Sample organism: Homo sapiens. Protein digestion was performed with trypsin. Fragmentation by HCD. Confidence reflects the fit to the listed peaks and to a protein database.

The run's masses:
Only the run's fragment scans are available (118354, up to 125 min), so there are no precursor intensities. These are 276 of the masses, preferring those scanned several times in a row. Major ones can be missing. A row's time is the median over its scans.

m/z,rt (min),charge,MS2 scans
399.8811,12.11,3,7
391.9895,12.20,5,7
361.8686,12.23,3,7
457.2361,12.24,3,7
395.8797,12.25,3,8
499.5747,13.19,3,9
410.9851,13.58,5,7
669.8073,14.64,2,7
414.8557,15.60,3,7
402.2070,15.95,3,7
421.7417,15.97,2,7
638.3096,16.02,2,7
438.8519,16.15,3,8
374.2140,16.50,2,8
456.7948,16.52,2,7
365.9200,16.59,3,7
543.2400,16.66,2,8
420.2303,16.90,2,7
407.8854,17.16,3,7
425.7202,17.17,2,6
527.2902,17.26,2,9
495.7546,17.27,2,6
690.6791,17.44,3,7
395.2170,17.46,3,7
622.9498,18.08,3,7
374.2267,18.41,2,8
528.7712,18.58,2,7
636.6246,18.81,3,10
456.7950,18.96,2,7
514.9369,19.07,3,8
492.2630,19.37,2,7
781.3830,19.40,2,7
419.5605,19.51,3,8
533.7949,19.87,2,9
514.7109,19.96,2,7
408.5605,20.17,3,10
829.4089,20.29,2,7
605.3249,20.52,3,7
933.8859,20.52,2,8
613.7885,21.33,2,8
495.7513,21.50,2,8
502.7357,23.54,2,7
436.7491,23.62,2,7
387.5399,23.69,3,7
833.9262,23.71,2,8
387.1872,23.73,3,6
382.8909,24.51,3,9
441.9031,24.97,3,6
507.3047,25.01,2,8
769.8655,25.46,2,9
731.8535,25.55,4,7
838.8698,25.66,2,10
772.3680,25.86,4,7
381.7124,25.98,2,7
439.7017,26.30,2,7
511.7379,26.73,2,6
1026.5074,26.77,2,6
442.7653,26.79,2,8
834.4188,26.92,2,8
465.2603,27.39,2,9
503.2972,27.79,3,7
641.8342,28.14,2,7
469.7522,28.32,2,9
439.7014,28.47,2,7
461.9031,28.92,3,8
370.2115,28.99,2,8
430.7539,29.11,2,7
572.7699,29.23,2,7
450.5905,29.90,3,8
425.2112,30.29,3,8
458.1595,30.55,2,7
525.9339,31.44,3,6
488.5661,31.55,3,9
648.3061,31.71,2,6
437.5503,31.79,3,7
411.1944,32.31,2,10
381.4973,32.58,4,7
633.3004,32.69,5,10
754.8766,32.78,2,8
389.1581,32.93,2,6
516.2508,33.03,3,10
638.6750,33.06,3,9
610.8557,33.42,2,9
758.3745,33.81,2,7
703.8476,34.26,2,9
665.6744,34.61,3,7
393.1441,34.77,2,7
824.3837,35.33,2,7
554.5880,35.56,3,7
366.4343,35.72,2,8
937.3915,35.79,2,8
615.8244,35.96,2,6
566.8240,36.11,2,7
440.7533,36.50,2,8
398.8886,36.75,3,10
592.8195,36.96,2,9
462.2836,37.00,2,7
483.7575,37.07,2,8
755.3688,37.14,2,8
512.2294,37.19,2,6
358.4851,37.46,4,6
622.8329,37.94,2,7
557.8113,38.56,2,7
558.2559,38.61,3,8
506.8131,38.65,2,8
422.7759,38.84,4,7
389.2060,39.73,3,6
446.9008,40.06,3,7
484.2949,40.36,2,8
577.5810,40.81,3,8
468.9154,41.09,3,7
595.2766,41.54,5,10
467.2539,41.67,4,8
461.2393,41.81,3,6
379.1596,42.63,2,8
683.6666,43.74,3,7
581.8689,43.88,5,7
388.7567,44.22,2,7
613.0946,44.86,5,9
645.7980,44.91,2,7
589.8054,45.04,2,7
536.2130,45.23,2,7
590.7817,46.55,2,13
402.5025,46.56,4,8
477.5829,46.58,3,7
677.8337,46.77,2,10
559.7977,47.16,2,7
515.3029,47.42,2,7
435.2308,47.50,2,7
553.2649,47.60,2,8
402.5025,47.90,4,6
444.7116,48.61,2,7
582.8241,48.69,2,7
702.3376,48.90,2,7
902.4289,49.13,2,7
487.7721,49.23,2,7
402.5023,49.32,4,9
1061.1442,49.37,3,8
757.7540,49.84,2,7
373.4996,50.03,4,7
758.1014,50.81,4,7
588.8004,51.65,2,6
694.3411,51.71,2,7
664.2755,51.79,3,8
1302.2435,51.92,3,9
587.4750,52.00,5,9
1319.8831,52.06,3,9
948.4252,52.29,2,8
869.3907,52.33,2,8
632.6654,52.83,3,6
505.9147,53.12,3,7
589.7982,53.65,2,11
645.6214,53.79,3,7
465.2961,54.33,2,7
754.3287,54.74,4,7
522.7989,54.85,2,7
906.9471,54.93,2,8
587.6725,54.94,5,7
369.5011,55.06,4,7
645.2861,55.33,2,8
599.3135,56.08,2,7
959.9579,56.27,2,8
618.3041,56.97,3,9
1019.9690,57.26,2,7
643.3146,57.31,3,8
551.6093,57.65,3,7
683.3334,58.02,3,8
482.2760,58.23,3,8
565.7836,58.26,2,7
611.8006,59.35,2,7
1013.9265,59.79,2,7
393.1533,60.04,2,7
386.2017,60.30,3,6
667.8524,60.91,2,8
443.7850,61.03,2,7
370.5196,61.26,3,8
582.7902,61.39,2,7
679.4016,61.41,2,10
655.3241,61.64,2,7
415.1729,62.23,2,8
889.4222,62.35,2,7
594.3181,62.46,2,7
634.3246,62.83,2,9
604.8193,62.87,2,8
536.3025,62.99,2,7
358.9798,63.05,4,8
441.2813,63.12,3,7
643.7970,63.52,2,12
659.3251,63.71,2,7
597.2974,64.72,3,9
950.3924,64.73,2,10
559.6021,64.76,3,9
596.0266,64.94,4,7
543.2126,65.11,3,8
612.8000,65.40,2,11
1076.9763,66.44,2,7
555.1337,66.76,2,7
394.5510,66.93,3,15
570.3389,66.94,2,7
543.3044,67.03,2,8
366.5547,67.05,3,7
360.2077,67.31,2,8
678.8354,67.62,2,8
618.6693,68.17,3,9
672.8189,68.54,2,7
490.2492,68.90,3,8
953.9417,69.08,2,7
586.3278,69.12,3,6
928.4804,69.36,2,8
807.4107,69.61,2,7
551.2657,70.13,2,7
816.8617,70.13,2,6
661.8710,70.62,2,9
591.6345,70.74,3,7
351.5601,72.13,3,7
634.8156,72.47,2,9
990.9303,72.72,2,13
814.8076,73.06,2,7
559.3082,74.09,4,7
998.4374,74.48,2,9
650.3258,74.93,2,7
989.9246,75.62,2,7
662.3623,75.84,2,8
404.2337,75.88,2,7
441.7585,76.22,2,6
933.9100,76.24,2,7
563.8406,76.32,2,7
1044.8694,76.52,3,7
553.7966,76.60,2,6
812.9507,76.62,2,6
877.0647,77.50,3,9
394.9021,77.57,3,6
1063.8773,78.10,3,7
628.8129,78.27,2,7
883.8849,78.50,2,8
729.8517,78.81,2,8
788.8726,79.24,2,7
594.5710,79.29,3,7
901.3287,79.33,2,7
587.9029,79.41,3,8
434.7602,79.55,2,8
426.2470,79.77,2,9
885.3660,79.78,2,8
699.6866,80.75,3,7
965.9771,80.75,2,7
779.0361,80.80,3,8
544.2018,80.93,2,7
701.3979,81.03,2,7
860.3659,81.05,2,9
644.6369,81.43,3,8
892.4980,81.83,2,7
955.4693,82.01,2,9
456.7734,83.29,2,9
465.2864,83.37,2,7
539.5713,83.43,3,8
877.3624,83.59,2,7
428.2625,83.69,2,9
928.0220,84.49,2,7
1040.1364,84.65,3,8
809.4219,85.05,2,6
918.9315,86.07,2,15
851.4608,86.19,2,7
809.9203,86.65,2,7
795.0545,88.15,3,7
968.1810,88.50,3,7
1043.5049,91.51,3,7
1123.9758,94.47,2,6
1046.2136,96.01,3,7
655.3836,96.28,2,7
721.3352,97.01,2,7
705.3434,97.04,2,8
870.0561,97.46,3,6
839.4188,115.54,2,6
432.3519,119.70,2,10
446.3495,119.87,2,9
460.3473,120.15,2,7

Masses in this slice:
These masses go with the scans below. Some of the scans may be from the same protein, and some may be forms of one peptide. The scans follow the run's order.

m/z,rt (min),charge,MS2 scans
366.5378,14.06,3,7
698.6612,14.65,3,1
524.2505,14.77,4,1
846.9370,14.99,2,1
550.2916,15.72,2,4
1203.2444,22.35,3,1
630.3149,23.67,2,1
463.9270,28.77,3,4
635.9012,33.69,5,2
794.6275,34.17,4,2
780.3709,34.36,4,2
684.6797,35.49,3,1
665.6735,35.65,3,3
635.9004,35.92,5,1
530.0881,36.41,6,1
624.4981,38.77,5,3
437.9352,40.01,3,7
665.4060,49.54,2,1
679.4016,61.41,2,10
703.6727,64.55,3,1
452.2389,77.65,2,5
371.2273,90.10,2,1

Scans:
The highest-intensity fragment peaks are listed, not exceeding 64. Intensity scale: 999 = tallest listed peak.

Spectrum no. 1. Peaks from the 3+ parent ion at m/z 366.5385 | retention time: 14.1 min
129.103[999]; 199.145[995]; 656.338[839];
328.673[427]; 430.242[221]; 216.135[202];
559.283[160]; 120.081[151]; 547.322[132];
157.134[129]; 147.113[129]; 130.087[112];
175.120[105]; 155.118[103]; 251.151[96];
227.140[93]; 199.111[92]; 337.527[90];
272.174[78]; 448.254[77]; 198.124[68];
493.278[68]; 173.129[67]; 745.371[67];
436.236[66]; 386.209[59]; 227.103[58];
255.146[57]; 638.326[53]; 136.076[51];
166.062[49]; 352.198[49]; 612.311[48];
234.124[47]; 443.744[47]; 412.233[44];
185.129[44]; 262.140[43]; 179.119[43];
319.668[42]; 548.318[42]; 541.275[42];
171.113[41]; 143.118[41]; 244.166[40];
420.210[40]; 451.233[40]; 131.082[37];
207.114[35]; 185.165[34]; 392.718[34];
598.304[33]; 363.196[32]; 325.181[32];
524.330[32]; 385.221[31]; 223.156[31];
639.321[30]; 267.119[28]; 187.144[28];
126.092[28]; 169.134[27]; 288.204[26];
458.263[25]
Peptide call: [Delta:H(2)C(2)]-SISKPEGTPR, probability 85%
Peak identities: y(1) 175.120, internal SK-H2O 198.124, a(2) 199.145, y(4)-NH3++ 207.114, internal SK 216.135, internal PE 227.103, b(2) 227.140, y(2)-NH3 255.146, y(2) 272.174, y(6)-H2O++ 319.668, y(6)++ 328.673, b(7)++ 363.196, y(7)++ 392.718, y(4)-H2O 412.233, y(4) 430.242, y(8)++ 436.236, y(5)-H2O 541.275, y(5) 559.283, y(6)-H2O 638.326, y(6) 656.338

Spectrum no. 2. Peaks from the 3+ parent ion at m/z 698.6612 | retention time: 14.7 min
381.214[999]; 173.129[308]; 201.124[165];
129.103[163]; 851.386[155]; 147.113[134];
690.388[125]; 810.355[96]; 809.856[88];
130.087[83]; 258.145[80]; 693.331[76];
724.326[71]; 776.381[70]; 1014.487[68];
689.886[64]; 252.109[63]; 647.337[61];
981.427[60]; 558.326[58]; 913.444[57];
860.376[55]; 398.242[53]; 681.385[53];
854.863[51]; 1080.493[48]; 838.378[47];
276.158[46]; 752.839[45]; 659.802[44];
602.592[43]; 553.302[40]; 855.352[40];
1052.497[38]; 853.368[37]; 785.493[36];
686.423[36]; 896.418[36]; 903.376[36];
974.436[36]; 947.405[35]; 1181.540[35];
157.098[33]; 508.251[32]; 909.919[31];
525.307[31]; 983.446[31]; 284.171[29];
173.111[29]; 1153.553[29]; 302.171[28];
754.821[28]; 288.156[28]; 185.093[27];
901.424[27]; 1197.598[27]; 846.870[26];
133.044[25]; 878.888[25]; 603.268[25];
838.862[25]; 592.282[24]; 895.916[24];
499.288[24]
Peptide call: SRNSFTC[Carbamidomethyl]QVTHEGNTVEK, probability 99%
Peak identities: y(1)-H2O 129.103, y(1)-NH3 130.087, immonium C(cam) 133.044, y(1) 147.113, y(2)-H2O 258.145, y(2) 276.158, b(5) 592.282, y(6) 647.337, b(11)++ 659.802, b(6) 693.331, b(12)++ 724.326, b(13)++ 752.839, y(7) 776.381, b(14)++ 809.856, b(14)++ M+1 810.355, b(15)-H2O++ 851.386, b(7) 853.368, b(15)++ 860.376, y(8)-NH3 896.418, b(16)++ 909.919, y(8) 913.444, b(17)++ 974.436, b(8) 981.427, y(9) 1014.487, a(9) 1052.497, b(9) 1080.493, a(10) 1153.553, b(10) 1181.540

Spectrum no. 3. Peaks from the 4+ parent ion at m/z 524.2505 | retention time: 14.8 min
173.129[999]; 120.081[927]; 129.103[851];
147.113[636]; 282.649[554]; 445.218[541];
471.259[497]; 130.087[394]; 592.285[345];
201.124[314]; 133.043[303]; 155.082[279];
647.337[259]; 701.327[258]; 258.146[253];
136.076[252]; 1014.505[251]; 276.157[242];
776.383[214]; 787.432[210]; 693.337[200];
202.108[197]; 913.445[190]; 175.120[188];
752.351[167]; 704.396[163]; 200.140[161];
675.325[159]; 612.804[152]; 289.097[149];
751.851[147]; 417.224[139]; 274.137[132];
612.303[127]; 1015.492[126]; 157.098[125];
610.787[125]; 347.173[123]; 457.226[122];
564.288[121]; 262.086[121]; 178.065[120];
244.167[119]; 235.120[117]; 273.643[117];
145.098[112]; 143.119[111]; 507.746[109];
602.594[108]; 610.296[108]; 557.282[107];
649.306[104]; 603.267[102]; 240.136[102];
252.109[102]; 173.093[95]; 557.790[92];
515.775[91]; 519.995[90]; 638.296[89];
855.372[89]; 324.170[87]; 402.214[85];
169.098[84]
The same neutral mass as scan 2, in a different charge state and at about the same time. Recurring here: scan 2's b(5), b(6), y(1), y(2), y(6), y(7) and y(8).
Peptide call: SRNSFTC[Carbamidomethyl]QVTHEGNTVEK, probability 99%
Peak identities: immonium F 120.081, y(1)-H2O 129.103, y(1)-NH3 130.087, immonium C(cam) 133.043, y(1) 147.113, internal VT-CO 173.129, internal VT 201.124, y(2)-H2O 258.146, internal TC[Carbamidomethyl] 262.086, y(2) 276.157, internal C[Carbamidomethyl]Q 289.097, y(6)++ 324.170, b(6)++ 347.173, a(4) 417.224, b(4) 445.218, y(8)++ 457.226, y(9)++ 507.746, p-NH3++++ 519.995, y(10)++ 557.282, a(5) 564.288, b(5) 592.285, y(11)-H2O++ 612.303, y(11)-NH3++ 612.804, y(6) 647.337, b(6)-H2O 675.325, b(6) 693.337, y(12)++ 701.327, y(13)++ 751.851, y(13)++ M+1 752.351, y(7) 776.383, y(8) 913.445

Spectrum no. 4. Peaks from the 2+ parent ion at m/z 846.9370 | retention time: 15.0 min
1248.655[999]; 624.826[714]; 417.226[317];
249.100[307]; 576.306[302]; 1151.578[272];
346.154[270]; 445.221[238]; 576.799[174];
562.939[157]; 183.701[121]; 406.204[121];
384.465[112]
Peptide call: Q[Ammonia-loss]HPVPPPAQNQNQVR, probability 40%
Peak identities: b(2) 249.100, b(3) 346.154, a(4) 417.226, b(4) 445.221, y(10)++ 576.306, y(11)++ 624.826, y(10) 1151.578, y(11) 1248.655

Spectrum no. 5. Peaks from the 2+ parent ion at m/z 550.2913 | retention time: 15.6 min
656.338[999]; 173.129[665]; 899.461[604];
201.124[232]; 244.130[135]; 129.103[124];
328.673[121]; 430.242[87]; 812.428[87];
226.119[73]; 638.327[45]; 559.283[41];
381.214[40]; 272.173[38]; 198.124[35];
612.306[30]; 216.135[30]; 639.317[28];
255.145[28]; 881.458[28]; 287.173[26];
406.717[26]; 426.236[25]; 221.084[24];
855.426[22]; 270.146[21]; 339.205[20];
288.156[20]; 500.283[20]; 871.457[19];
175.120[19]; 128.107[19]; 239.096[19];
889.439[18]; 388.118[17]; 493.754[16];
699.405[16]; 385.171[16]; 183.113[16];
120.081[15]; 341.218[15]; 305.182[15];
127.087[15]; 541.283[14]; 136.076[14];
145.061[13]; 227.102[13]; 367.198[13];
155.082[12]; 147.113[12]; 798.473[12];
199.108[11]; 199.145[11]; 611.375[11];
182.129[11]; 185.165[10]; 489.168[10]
Compared with scan 1, this peptide measures about 1.97 Da heavier. The peaks in common include that scan's y(1), y(2), y(4), y(5), y(6) and y(6)++.
Peptide call: SISK[Formyl]PEGTPR, probability 90%
Peak identities: a(2) 173.129, y(1) 175.120, b(2)-H2O 183.113, internal TP 199.108, b(2) 201.124, internal SK[Formyl]-CO 216.135, internal SK[Formyl]-H2O 226.119, internal PE 227.102, internal SK[Formyl] 244.130, y(2)-NH3 255.145, b(3)-H2O 270.146, y(2) 272.173, b(3) 288.156, y(6)++ 328.673, internal PEGT 385.171, y(7)++ 406.717, b(4)-H2O 426.236, y(4) 430.242, p-H2O++ 541.283, y(5) 559.283, y(6)-H2O 638.327, y(6)-NH3 639.317, y(6) 656.338, y(7) 812.428, y(8)-H2O 881.458, y(8) 899.461

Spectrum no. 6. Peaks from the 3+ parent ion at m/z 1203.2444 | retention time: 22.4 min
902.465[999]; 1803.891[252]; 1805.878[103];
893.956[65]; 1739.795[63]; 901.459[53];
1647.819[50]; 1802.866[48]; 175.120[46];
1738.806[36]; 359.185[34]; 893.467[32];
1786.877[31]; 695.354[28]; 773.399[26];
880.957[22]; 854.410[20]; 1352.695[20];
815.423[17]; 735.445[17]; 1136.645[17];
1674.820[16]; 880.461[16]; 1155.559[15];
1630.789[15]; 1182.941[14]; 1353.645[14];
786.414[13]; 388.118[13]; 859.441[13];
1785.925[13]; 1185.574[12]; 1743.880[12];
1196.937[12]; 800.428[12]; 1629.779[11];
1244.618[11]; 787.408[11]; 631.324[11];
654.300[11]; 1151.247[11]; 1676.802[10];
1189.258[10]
Peptide call: no reliable match

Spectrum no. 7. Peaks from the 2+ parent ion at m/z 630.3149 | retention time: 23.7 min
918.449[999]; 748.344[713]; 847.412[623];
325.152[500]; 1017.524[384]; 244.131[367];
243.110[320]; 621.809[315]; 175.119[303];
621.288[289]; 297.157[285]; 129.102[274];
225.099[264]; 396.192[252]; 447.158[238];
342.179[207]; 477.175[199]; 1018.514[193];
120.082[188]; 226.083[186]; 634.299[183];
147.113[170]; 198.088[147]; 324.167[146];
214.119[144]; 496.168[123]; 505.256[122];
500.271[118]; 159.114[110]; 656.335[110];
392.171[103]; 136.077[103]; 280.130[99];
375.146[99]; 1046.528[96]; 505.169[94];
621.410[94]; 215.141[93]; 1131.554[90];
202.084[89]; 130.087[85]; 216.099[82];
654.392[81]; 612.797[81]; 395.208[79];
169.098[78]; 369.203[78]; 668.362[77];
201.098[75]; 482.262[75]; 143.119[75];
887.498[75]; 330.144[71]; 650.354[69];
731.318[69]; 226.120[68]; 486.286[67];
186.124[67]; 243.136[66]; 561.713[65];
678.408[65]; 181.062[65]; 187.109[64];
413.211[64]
Peptide call: QNVAVNELC[Carbamidomethyl]GR, probability 99%
Peak identities: y(1) 175.119, internal NV-CO 186.124, internal NV 214.119, internal EL-CO 215.141, b(2)-H2O 225.099, b(2)-NH3 226.083, b(2) 243.110, internal EL 243.136, b(3)-H2O 324.167, b(3)-NH3 325.152, b(3) 342.179, y(3)-NH3 375.146, y(3) 392.171, b(4)-H2O 395.208, b(4)-NH3 396.192, b(4) 413.211, y(4) 505.256, y(5) 634.299, y(6)-NH3 731.318, y(6) 748.344, y(7) 847.412, y(8) 918.449, y(9) 1017.524, y(10) 1131.554

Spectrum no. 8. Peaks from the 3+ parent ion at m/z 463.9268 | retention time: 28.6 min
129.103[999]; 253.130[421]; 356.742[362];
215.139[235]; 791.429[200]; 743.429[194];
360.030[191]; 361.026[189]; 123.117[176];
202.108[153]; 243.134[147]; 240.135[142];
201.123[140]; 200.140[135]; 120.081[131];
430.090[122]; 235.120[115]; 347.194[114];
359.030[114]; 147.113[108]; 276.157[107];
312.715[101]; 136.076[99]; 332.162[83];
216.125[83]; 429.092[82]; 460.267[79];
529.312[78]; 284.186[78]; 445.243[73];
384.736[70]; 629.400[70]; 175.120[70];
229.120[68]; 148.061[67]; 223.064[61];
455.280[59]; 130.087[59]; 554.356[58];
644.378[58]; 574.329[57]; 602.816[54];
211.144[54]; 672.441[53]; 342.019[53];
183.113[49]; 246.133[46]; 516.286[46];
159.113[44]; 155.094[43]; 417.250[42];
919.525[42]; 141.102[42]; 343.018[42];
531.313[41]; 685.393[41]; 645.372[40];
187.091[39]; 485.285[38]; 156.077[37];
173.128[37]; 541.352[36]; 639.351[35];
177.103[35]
Peptide call: IEVEKP[Oxidation]FAIAKE, probability 75%
Peak identities: immonium F 120.081, y(1) 148.061, a(2) 215.139, b(2) 243.134, y(2) 276.157, y(3) 347.194, y(8)++ 460.267, y(5) 531.313, y(10)++ 574.329, y(7) 791.429, y(8) 919.525

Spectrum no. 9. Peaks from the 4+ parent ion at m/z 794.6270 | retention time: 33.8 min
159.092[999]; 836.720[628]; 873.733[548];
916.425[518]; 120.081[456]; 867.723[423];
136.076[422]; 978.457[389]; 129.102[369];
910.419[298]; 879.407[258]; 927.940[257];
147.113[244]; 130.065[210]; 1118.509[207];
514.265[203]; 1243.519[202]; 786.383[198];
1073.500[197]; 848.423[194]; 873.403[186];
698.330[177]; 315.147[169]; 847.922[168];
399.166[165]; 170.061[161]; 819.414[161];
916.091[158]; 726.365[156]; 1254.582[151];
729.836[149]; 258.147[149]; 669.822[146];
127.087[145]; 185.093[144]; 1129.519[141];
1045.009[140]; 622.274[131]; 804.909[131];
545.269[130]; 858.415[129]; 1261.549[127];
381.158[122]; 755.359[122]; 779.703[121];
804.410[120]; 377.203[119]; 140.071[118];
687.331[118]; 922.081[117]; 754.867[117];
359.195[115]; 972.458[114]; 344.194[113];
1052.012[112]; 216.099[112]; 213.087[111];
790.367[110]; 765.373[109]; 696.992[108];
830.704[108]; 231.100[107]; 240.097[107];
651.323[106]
Peptide call: KETWQQGNTFTC[Carbamidomethyl]SVLHEGLH[Carbamidomethyl]NHHTEK, probability 35%; or KETWQQGNTFTC[Carbamidomethyl]SVLH[Carbamidomethyl]EGLHNHHTEK, probability 25%; or KETWQQGNTFTC[Carbamidomethyl]SVLHE[Carbamidomethyl]GLHNHHTEK, probability 10%
Peak identities (top candidate): immonium F 120.081, y(1)-H2O 129.102, y(1) 147.113, immonium W 159.092, b(2) 258.147, b(3) 359.195, y(3) 377.203, y(4) 514.265, b(4) 545.269, y(5) 651.323, y(11)++ 698.330, y(12)++ 754.867, y(6) 765.373, p-NH3++++ 790.367, y(13)++ 804.410, y(13)++ M+1 804.909, y(14)++ 847.922, y(14)++ M+1 848.423, b(7) 858.415, y(15)++ 927.940, b(8) 972.458, y(16)++ 978.457, y(17)++ 1052.012, b(9) 1073.500, b(21)-NH3++ 1254.582

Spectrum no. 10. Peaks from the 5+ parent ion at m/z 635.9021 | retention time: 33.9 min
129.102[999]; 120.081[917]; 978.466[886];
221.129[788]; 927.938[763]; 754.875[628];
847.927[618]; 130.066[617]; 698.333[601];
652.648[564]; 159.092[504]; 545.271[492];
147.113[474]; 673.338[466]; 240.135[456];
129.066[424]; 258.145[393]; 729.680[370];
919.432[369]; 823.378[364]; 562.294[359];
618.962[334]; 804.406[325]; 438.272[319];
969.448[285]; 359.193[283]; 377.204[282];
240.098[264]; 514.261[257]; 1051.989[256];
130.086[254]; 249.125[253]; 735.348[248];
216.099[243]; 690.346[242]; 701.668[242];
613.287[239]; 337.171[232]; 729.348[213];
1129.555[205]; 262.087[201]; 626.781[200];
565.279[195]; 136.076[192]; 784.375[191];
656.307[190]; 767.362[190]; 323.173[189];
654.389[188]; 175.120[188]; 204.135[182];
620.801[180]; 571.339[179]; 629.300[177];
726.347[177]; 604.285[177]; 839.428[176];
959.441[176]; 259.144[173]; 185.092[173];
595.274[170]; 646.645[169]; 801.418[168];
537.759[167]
Peptide call: KETWQQGNTFTC[Carbamidomethyl]SVLHEGLHNH[Carbamidomethyl]HTEK, probability 45%; or KETWQQGNTFTC[Carbamidomethyl]SVLHEGLH[Carbamidomethyl]NHHTEK, probability 40%; or KETWQQGNTFTC[Carbamidomethyl]SVLHEGLHNHH[Carbamidomethyl]TEK, probability 5%
Peak identities (top candidate): immonium F 120.081, y(1)-H2O 129.102, y(2)-NH3++ 130.066, y(1)-NH3 130.086, y(1) 147.113, immonium W 159.092, internal NT 216.099, b(2)-H2O 240.135, y(4)-NH3++ 249.125, b(2) 258.145, internal TC[Carbamidomethyl] 262.087, b(5)++ 337.171, b(3) 359.193, y(3) 377.204, y(4) 514.261, b(4) 545.271, y(9)++ 565.279, y(15)+++ 618.962, y(10)-H2O++ 620.801, y(16)+++ 652.648, b(5)-NH3 656.307, b(5) 673.338, y(11)++ 698.333, y(17)+++ 701.668, y(18)+++ 735.348, y(12)++ 754.875, b(6)-NH3 784.375, y(13)++ 804.406, b(21)+++ 823.378, y(14)++ 847.927, y(15)-NH3++ 919.432, y(15)++ 927.938, y(7) 959.441, y(16)-H2O++ 969.448, y(16)++ 978.466, y(17)++ 1051.989, y(9) 1129.555

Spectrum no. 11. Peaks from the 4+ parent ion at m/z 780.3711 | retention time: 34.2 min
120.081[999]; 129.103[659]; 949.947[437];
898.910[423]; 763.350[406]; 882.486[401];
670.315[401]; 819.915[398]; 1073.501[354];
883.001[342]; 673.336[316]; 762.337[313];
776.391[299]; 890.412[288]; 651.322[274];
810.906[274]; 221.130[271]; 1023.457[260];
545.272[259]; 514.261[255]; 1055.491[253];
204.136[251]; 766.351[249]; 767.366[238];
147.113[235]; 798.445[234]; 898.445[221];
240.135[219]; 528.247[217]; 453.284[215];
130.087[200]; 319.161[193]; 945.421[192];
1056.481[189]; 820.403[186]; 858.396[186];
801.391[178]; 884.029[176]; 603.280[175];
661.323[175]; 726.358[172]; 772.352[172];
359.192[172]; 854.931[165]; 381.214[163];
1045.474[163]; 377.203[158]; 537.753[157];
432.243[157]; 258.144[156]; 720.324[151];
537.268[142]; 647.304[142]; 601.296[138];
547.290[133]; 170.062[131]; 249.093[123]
Peptide call: KETWQQGNTFTC[Carbamidomethyl]SVLHEGLHNHHTEK, probability 99%
Peak identities: immonium F 120.081, y(1)-H2O 129.103, y(1)-NH3 130.087, y(1) 147.113, b(2)-H2O 240.135, b(2) 258.144, b(3) 359.192, y(3) 377.203, y(4) 514.261, b(4)-NH3 528.247, b(4) 545.272, y(10)++ 601.296, y(5) 651.322, b(5) 673.336, y(12)++ 726.358, b(6) 801.391, y(14)-NH3++ 810.906, y(15)-H2O++ 890.412, y(16)++ 949.947, b(9)-H2O 1055.491, b(9)-NH3 1056.481, b(9) 1073.501

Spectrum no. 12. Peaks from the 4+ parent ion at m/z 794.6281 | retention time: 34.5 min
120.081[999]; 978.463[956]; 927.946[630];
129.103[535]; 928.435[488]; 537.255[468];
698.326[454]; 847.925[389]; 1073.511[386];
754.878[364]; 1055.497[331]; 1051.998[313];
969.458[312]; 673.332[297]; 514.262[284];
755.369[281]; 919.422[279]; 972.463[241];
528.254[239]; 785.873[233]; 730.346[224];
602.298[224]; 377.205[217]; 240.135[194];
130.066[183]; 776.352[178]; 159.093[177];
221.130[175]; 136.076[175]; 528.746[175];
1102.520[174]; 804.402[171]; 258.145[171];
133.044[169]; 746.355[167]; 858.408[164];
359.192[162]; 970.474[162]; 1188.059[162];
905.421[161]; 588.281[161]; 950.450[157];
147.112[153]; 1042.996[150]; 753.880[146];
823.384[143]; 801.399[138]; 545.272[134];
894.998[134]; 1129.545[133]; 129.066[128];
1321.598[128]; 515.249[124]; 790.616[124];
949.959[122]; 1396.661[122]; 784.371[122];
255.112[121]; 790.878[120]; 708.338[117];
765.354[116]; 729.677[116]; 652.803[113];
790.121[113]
Peptide call: KETWQQGNTFTC[Carbamidomethyl]SVLHEGLHNH[Carbamidomethyl]HTEK, probability 35%; or KETWQQGNTFTC[Carbamidomethyl]SVLHEGLH[Carbamidomethyl]NHHTEK, probability 30%
Peak identities (top candidate): immonium F 120.081, y(1)-H2O 129.103, y(2)-NH3++ 130.066, immonium C(cam) 133.044, y(1) 147.112, immonium W 159.093, b(2)-H2O 240.135, b(2) 258.145, b(3) 359.192, y(3) 377.205, y(4) 514.262, b(4)-NH3 528.254, b(9)-NH3++ 528.746, b(9)++ 537.255, b(4) 545.272, b(11)-NH3++ 652.803, b(5) 673.332, y(11)++ 698.326, y(5) 708.338, y(24)++++ 730.346, y(12)-NH3++ 746.355, y(12)++ 754.878, b(6)-NH3 784.371, p-H2O++++ 790.121, b(6) 801.399, y(13)++ 804.402, b(21)+++ 823.384, y(14)++ 847.925, b(7) 858.408, y(15)-NH3++ 919.422, y(15)++ 927.946, b(16)-H2O++ 950.450, y(16)-H2O++ 969.458, b(8) 972.463, y(16)++ 978.463, y(17)-H2O++ 1042.996, y(17)++ 1051.998, b(9)-H2O 1055.497, b(9) 1073.511, y(18)++ 1102.520, y(9) 1129.545, y(20)++ 1188.059, b(11) 1321.598

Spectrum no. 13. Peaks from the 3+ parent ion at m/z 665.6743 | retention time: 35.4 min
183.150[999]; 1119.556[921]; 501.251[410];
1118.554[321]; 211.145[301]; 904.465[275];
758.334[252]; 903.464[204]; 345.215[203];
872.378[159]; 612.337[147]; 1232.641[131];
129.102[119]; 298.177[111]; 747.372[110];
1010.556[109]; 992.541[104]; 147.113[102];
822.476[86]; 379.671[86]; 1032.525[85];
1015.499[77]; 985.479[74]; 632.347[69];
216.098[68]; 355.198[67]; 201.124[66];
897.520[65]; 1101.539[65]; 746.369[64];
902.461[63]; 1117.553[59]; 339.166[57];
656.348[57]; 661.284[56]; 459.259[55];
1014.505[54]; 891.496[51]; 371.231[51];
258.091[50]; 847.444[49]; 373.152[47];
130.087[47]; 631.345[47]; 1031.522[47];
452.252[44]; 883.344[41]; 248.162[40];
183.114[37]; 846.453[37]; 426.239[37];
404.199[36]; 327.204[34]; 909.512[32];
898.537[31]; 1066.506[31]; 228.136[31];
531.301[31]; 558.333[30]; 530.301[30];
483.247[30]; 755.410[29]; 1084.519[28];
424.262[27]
Peptide call: KLEPSGPISTINPC[Carbamidomethyl]PPC[Carbamidomethyl]K, probability 99%
Peak identities: y(1)-H2O 129.102, y(1)-NH3 130.087, y(1) 147.113, internal PIS 298.177, internal PSGP 339.166, b(7)++ 355.198, b(3) 371.231, y(6)++ 379.671, y(3) 404.199, internal TINP 426.239, internal PSGPI 452.252, y(4) 501.251, b(6) 612.337, y(5) 661.284, y(6) 758.334, b(8) 822.476, y(7) 872.378, b(9)-H2O 891.496, b(9) 909.512, b(10)-H2O 992.541, b(10) 1010.556

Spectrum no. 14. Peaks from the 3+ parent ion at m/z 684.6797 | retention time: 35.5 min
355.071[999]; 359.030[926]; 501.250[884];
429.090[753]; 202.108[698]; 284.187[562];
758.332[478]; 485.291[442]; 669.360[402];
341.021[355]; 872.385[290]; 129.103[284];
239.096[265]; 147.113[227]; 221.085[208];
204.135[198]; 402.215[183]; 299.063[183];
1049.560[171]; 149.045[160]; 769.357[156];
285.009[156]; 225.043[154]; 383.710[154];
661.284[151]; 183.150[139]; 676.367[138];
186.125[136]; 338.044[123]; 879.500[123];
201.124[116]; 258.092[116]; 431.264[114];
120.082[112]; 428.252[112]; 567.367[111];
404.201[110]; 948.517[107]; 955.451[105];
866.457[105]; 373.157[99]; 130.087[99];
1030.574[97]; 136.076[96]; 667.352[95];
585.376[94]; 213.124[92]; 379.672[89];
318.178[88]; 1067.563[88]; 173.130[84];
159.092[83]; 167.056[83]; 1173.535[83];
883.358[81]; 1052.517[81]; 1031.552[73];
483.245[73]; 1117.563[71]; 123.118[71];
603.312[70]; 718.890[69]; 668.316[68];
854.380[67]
Peptide call: K[Carbamidomethyl]LEPSGPISTINPC[Carbamidomethyl]PPC[Carbamidomethyl]K, probability 40%; or [Carbamidomethyl]-KLEPSGPISTINPC[Carbamidomethyl]PPC[Carbamidomethyl]K, probability 40%; or KLE[Carbamidomethyl]PSGPISTINPC[Carbamidomethyl]PPC[Carbamidomethyl]K, probability 10%
Peak identities (top candidate): y(1)-H2O 129.103, y(1)-NH3 130.087, y(1) 147.113, y(6)++ 379.672, b(7)++ 383.710, y(3) 404.201, b(3) 428.252, y(4) 501.250, y(5) 661.284, b(6) 669.360, y(6) 758.332, y(7) 872.385, b(8) 879.500, b(9)-H2O 948.517, b(10)-H2O 1049.560, b(10) 1067.563, y(10) 1173.535

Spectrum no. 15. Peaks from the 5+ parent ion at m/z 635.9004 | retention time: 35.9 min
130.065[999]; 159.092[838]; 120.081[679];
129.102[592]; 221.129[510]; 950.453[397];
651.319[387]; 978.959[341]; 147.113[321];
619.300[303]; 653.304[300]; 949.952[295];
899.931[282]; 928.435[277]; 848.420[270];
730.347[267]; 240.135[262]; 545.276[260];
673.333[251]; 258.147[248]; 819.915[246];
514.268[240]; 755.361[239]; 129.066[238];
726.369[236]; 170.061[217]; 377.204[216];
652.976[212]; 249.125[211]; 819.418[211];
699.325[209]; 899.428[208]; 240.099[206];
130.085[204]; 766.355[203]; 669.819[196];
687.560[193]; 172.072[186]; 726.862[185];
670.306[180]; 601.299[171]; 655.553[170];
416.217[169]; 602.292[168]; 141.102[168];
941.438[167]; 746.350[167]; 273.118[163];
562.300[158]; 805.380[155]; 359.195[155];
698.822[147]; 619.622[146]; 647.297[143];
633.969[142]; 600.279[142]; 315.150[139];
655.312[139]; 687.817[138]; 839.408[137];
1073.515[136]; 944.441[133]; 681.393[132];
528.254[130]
Peptide call: [Carbamidomethyl]-KETWQQGNTFTC[Carbamidomethyl]SVLHEGLHNHHTEK, probability 30%; or KE[Carbamidomethyl]TWQQGNTFTC[Carbamidomethyl]SVLHEGLHNHHTEK, probability 25%
Peak identities (top candidate): immonium F 120.081, y(1)-H2O 129.102, y(2)-NH3++ 130.065, y(1)-NH3 130.085, y(1) 147.113, immonium W 159.092, internal GN 172.072, y(4)-NH3++ 249.125, y(2)-H2O 258.147, internal GNT 273.118, y(3)-H2O 359.195, y(3) 377.204, b(3) 416.217, y(4) 514.268, y(9)-NH3++ 528.254, y(10)++ 601.299, b(4) 602.292, y(5) 651.319, y(11)++ 669.819, y(12)++ 726.369, b(5) 730.347, y(14)++ 819.418, y(14)++ M+1 819.915, y(15)++ 899.428, y(15)++ M+1 899.931, y(16)-NH3++ 941.438, y(16)++ 949.952, y(16)++ M+1 950.453, b(16)-H2O++ 978.959

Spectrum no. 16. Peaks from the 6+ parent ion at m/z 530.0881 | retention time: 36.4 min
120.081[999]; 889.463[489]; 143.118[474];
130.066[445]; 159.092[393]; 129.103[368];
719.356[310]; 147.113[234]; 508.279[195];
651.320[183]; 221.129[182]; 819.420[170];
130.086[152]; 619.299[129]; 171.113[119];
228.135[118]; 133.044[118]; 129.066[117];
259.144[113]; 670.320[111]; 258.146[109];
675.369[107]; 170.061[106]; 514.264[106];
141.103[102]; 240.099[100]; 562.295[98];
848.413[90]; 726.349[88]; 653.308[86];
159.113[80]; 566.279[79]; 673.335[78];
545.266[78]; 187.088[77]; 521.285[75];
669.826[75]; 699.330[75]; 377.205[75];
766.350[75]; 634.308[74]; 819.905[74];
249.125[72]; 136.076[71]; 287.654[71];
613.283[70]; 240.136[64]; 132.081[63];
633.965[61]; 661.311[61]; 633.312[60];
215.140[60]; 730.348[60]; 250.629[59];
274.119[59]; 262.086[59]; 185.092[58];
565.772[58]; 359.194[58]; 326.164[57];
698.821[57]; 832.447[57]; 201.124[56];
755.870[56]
Peptide call: no confident match

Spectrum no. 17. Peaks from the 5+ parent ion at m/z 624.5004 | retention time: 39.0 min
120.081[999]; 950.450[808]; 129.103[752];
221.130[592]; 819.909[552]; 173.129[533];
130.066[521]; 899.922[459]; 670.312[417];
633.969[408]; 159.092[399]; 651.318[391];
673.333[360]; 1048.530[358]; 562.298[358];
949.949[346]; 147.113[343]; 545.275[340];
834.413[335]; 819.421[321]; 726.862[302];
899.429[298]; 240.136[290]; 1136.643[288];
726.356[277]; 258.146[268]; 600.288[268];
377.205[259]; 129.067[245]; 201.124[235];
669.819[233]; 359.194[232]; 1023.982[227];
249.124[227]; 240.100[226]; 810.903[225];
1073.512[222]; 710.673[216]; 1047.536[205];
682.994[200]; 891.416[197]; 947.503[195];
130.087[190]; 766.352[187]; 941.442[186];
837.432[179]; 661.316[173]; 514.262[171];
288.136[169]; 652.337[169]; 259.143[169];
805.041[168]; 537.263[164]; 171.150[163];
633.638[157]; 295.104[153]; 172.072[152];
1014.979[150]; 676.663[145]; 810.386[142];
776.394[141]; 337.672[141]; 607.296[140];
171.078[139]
Same neutral mass as scan 11, at another charge, but 5 min later. The peaks in common include that scan's b(5), b(9), y(1), y(3), y(4), y(5), y(12)++ and y(16)++.
Peptide call: KETWQQGNTFTC[Carbamidomethyl]SVLHEGLHNHHTEK, probability 99%
Peak identities: immonium F 120.081, y(1)-H2O 129.103, y(2)-NH3++ 130.066, y(1)-NH3 130.087, y(1) 147.113, immonium W 159.092, internal GN 172.072, b(2)-H2O 240.136, y(4)-NH3++ 249.124, b(2) 258.146, internal TW 288.136, b(3) 359.194, y(3) 377.205, y(4) 514.262, b(9)++ 537.263, b(4) 545.275, y(16)+++ 633.638, y(5) 651.318, b(11)++ 661.316, y(11)++ 669.819, b(5) 673.333, b(17)+++ 682.994, y(12)++ 726.356, y(12)++ M+1 726.862, y(14)-NH3++ 810.903, y(14)++ 819.421, y(15)++ 899.429, y(16)-NH3++ 941.442, y(16)++ 949.949, b(16)-H2O++ 950.450, b(17)-H2O++ 1014.979, b(17)++ 1023.982, b(9) 1073.512

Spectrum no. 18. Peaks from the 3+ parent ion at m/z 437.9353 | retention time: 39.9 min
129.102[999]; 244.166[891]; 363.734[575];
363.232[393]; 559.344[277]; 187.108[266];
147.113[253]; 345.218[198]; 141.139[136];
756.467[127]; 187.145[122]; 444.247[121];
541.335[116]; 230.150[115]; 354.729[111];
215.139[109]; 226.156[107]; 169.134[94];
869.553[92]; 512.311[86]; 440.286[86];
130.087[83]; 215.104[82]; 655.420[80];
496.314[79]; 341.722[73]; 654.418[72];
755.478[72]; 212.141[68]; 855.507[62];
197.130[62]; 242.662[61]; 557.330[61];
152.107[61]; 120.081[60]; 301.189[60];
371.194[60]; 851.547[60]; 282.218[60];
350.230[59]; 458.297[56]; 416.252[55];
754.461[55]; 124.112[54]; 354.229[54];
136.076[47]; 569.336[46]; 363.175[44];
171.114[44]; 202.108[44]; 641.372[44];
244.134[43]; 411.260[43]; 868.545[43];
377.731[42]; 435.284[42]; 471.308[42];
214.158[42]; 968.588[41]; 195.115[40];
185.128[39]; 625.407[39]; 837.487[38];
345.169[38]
Peptide call: TKDVLT[Dehydrated]ITLTPK, probability 75%; or TKDVLTIT[Dehydrated]LTPK, probability 10%
Peak identities (top candidate): y(1)-H2O 129.102, y(1)-NH3 130.087, y(1) 147.113, b(2)-H2O 212.141, y(2)-H2O 226.156, b(2) 230.150, y(2) 244.166, y(3) 345.218, internal LT[Dehydrated]IT 411.260, a(4) 416.252, y(4)-H2O 440.286, b(4) 444.247, y(4) 458.297, y(5)-H2O 541.335, b(5) 557.330, y(5) 559.344, y(6)-H2O 654.418, y(7) 755.478, b(8)-NH3 837.487, y(8) 868.545

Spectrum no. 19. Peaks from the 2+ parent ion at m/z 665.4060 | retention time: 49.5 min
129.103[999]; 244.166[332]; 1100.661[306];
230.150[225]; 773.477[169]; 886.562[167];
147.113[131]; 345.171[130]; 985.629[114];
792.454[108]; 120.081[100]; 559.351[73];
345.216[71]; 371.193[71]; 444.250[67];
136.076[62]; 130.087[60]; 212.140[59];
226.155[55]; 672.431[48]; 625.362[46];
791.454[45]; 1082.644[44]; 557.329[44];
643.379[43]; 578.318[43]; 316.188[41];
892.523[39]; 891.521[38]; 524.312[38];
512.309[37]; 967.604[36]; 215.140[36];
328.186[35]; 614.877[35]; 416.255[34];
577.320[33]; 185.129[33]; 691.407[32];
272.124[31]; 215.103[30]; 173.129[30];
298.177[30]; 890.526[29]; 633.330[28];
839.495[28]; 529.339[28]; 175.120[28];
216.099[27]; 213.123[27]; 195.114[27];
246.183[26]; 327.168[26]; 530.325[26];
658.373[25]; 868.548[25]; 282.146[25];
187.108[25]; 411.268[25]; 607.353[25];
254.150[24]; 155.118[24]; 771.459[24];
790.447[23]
Peptide call: TKDVLTITLTPK, probability 99%
Peak identities: y(1)-H2O 129.103, y(1)-NH3 130.087, y(1) 147.113, internal DV-CO 187.108, b(2)-H2O 212.140, b(2)-NH3 213.123, internal DV 215.103, internal LT 215.140, y(2)-H2O 226.155, b(2) 230.150, y(2) 244.166, internal TIT-H2O 298.177, internal TIT 316.188, b(3)-H2O 327.168, y(3)-NH3 328.186, b(3) 345.171, y(3) 345.216, b(4) 444.250, b(5) 557.329, y(5) 559.351, y(11)++ 614.877, b(6) 658.373, y(6) 672.431, b(7) 771.459, y(7) 773.477, y(8)-H2O 868.548, y(8) 886.562, y(9)-H2O 967.604, y(9) 985.629, y(10)-H2O 1082.644, y(10) 1100.661

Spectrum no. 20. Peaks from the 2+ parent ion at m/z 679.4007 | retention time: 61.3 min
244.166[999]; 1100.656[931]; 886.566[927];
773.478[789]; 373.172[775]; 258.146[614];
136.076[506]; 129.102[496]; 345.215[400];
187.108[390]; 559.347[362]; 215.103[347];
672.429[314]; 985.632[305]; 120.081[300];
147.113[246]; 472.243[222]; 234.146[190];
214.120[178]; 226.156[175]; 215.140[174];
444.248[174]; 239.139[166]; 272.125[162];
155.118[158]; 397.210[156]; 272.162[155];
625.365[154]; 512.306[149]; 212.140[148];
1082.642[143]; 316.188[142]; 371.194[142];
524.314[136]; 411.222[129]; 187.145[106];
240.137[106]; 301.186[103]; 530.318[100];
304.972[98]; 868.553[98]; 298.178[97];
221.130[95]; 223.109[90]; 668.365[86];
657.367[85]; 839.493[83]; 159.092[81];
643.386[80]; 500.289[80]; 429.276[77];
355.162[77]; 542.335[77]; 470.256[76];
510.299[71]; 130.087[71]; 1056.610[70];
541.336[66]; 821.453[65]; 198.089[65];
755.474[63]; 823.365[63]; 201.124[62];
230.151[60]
Compared with scan 19, this peptide measures about 27.99 Da heavier. Shared peaks include scan 19's y(2), y(3), y(5), y(6), y(7), y(8), y(9) and y(10). Moved by the same mass: that scan's b(2) to 258.146, b(4) to 472.243.
Peptide call: TK[Formyl]DVLTITLTPK, probability 85%
Peak identities: y(1)-H2O 129.102, y(1)-NH3 130.087, y(1) 147.113, internal DV-CO 187.108, internal LT-CO 187.145, internal DV 215.103, internal LT 215.140, y(2)-H2O 226.156, a(2) 230.151, b(2)-H2O 240.137, y(2) 244.166, b(2) 258.146, internal K[Formyl]D 272.125, internal TIT-H2O 298.178, internal TIT 316.188, y(3) 345.215, b(3)-H2O 355.162, internal K[Formyl]DV 371.194, b(3) 373.172, a(4) 444.248, b(4) 472.243, y(5)-H2O 541.336, y(5) 559.347, b(6)-H2O 668.365, y(6) 672.429, y(7)-H2O 755.474, y(7) 773.478, y(8)-H2O 868.553, y(8) 886.566, y(9) 985.632, y(10)-H2O 1082.642, y(10) 1100.656

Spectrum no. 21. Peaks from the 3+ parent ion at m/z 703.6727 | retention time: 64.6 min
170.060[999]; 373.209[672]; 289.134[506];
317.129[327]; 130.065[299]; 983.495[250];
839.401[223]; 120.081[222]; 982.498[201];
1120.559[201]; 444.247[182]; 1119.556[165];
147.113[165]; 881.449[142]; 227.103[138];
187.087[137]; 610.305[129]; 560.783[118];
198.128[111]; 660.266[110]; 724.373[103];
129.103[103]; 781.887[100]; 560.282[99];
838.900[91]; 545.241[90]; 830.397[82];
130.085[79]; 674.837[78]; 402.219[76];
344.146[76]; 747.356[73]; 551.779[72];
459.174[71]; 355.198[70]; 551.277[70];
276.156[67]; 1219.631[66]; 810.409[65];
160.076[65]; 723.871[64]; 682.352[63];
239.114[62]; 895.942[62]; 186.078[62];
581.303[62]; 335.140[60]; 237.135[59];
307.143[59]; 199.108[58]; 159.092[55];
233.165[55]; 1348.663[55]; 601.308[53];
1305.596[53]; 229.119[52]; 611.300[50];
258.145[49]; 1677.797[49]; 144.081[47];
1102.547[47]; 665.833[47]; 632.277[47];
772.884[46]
Peptide call: SGSSIMVEVATGPSDSATREK, probability 90%
Peak identities: y(1)-H2O 129.103, y(2)-NH3++ 130.065, y(1)-NH3 130.085, y(1) 147.113, y(2)-H2O 258.145, y(2) 276.156, b(6)-H2O 545.241, y(12)++ 610.305, y(16)-H2O++ 830.397, y(16)++ 839.401, y(17)++ 895.942, b(12) 1119.556, b(12) M+1 1120.559, b(18) 1677.797

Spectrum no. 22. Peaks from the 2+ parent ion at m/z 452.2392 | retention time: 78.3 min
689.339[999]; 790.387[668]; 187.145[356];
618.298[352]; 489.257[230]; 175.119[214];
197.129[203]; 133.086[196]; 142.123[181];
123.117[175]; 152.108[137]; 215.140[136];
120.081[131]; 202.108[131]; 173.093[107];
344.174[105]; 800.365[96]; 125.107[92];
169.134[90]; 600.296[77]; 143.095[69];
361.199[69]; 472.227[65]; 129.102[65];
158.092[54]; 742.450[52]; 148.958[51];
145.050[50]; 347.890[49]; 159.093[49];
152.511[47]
Peptide call: LTAEQWR, probability 99%
Peak identities: y(1)-NH3 158.092, immonium W 159.093, internal TA 173.093, y(1) 175.119, a(2) 187.145, b(2)-H2O 197.129, b(2) 215.140, y(2)-NH3 344.174, y(2) 361.199, y(3)-NH3 472.227, y(3) 489.257, y(4)-H2O 600.296, y(4) 618.298, y(5) 689.339, y(6) 790.387

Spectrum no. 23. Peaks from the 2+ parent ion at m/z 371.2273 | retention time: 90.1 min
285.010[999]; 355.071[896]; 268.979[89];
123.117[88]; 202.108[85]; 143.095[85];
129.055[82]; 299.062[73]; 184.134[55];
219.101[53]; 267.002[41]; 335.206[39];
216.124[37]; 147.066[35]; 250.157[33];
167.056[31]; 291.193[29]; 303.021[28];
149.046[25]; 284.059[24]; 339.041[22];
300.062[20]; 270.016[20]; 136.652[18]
Peptide call: none found

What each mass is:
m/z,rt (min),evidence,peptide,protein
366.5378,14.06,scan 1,[Delta:H(2)C(2)]-SISKPEGTPR,-
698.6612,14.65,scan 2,SRNSFTC[Carbamidomethyl]QVTHEGNTVEK,-
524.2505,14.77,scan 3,SRNSFTC[Carbamidomethyl]QVTHEGNTVEK,-
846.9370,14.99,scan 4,Q[Ammonia-loss]HPVPPPAQNQNQVR (only a guess),"ZYX, if the peptide is right"
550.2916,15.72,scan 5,SISK[Formyl]PEGTPR,-
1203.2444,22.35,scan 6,unknown,-
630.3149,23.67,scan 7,QNVAVNELC[Carbamidomethyl]GR,ZYX
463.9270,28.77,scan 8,IEVEKP[Oxidation]FAIAKE (uncertain),"PPIB, if the peptide is right"
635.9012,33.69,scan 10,KETWQQGNTFTC[Carbamidomethyl]SVLHEGLHNH[Carbamidomethyl]HTEK (site uncertain),-
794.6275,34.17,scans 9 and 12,KETWQQGNTFTC[Carbamidomethyl]SVLHEGLHNH[Carbamidomethyl]HTEK (only a guess),-
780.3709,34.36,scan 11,KETWQQGNTFTC[Carbamidomethyl]SVLHEGLHNHHTEK,-
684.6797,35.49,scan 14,K[Carbamidomethyl]LEPSGPISTINPC[Carbamidomethyl]PPC[Carbamidomethyl]K (site uncertain),-
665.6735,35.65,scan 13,KLEPSGPISTINPC[Carbamidomethyl]PPC[Carbamidomethyl]K,-
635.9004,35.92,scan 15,[Carbamidomethyl]-KETWQQGNTFTC[Carbamidomethyl]SVLHEGLHNHHTEK (only a guess),-
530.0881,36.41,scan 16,unknown,-
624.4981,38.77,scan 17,KETWQQGNTFTC[Carbamidomethyl]SVLHEGLHNHHTEK,-
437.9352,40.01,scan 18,TKDVLT[Dehydrated]ITLTPK (site uncertain),-
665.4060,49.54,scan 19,TKDVLTITLTPK,-
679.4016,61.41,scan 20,TK[Formyl]DVLTITLTPK,-
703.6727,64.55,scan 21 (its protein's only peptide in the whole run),SGSSIMVEVATGPSDSATREK,SPPL2B (rests on one peptide)
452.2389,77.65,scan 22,LTAEQWR,-
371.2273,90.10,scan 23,unknown,-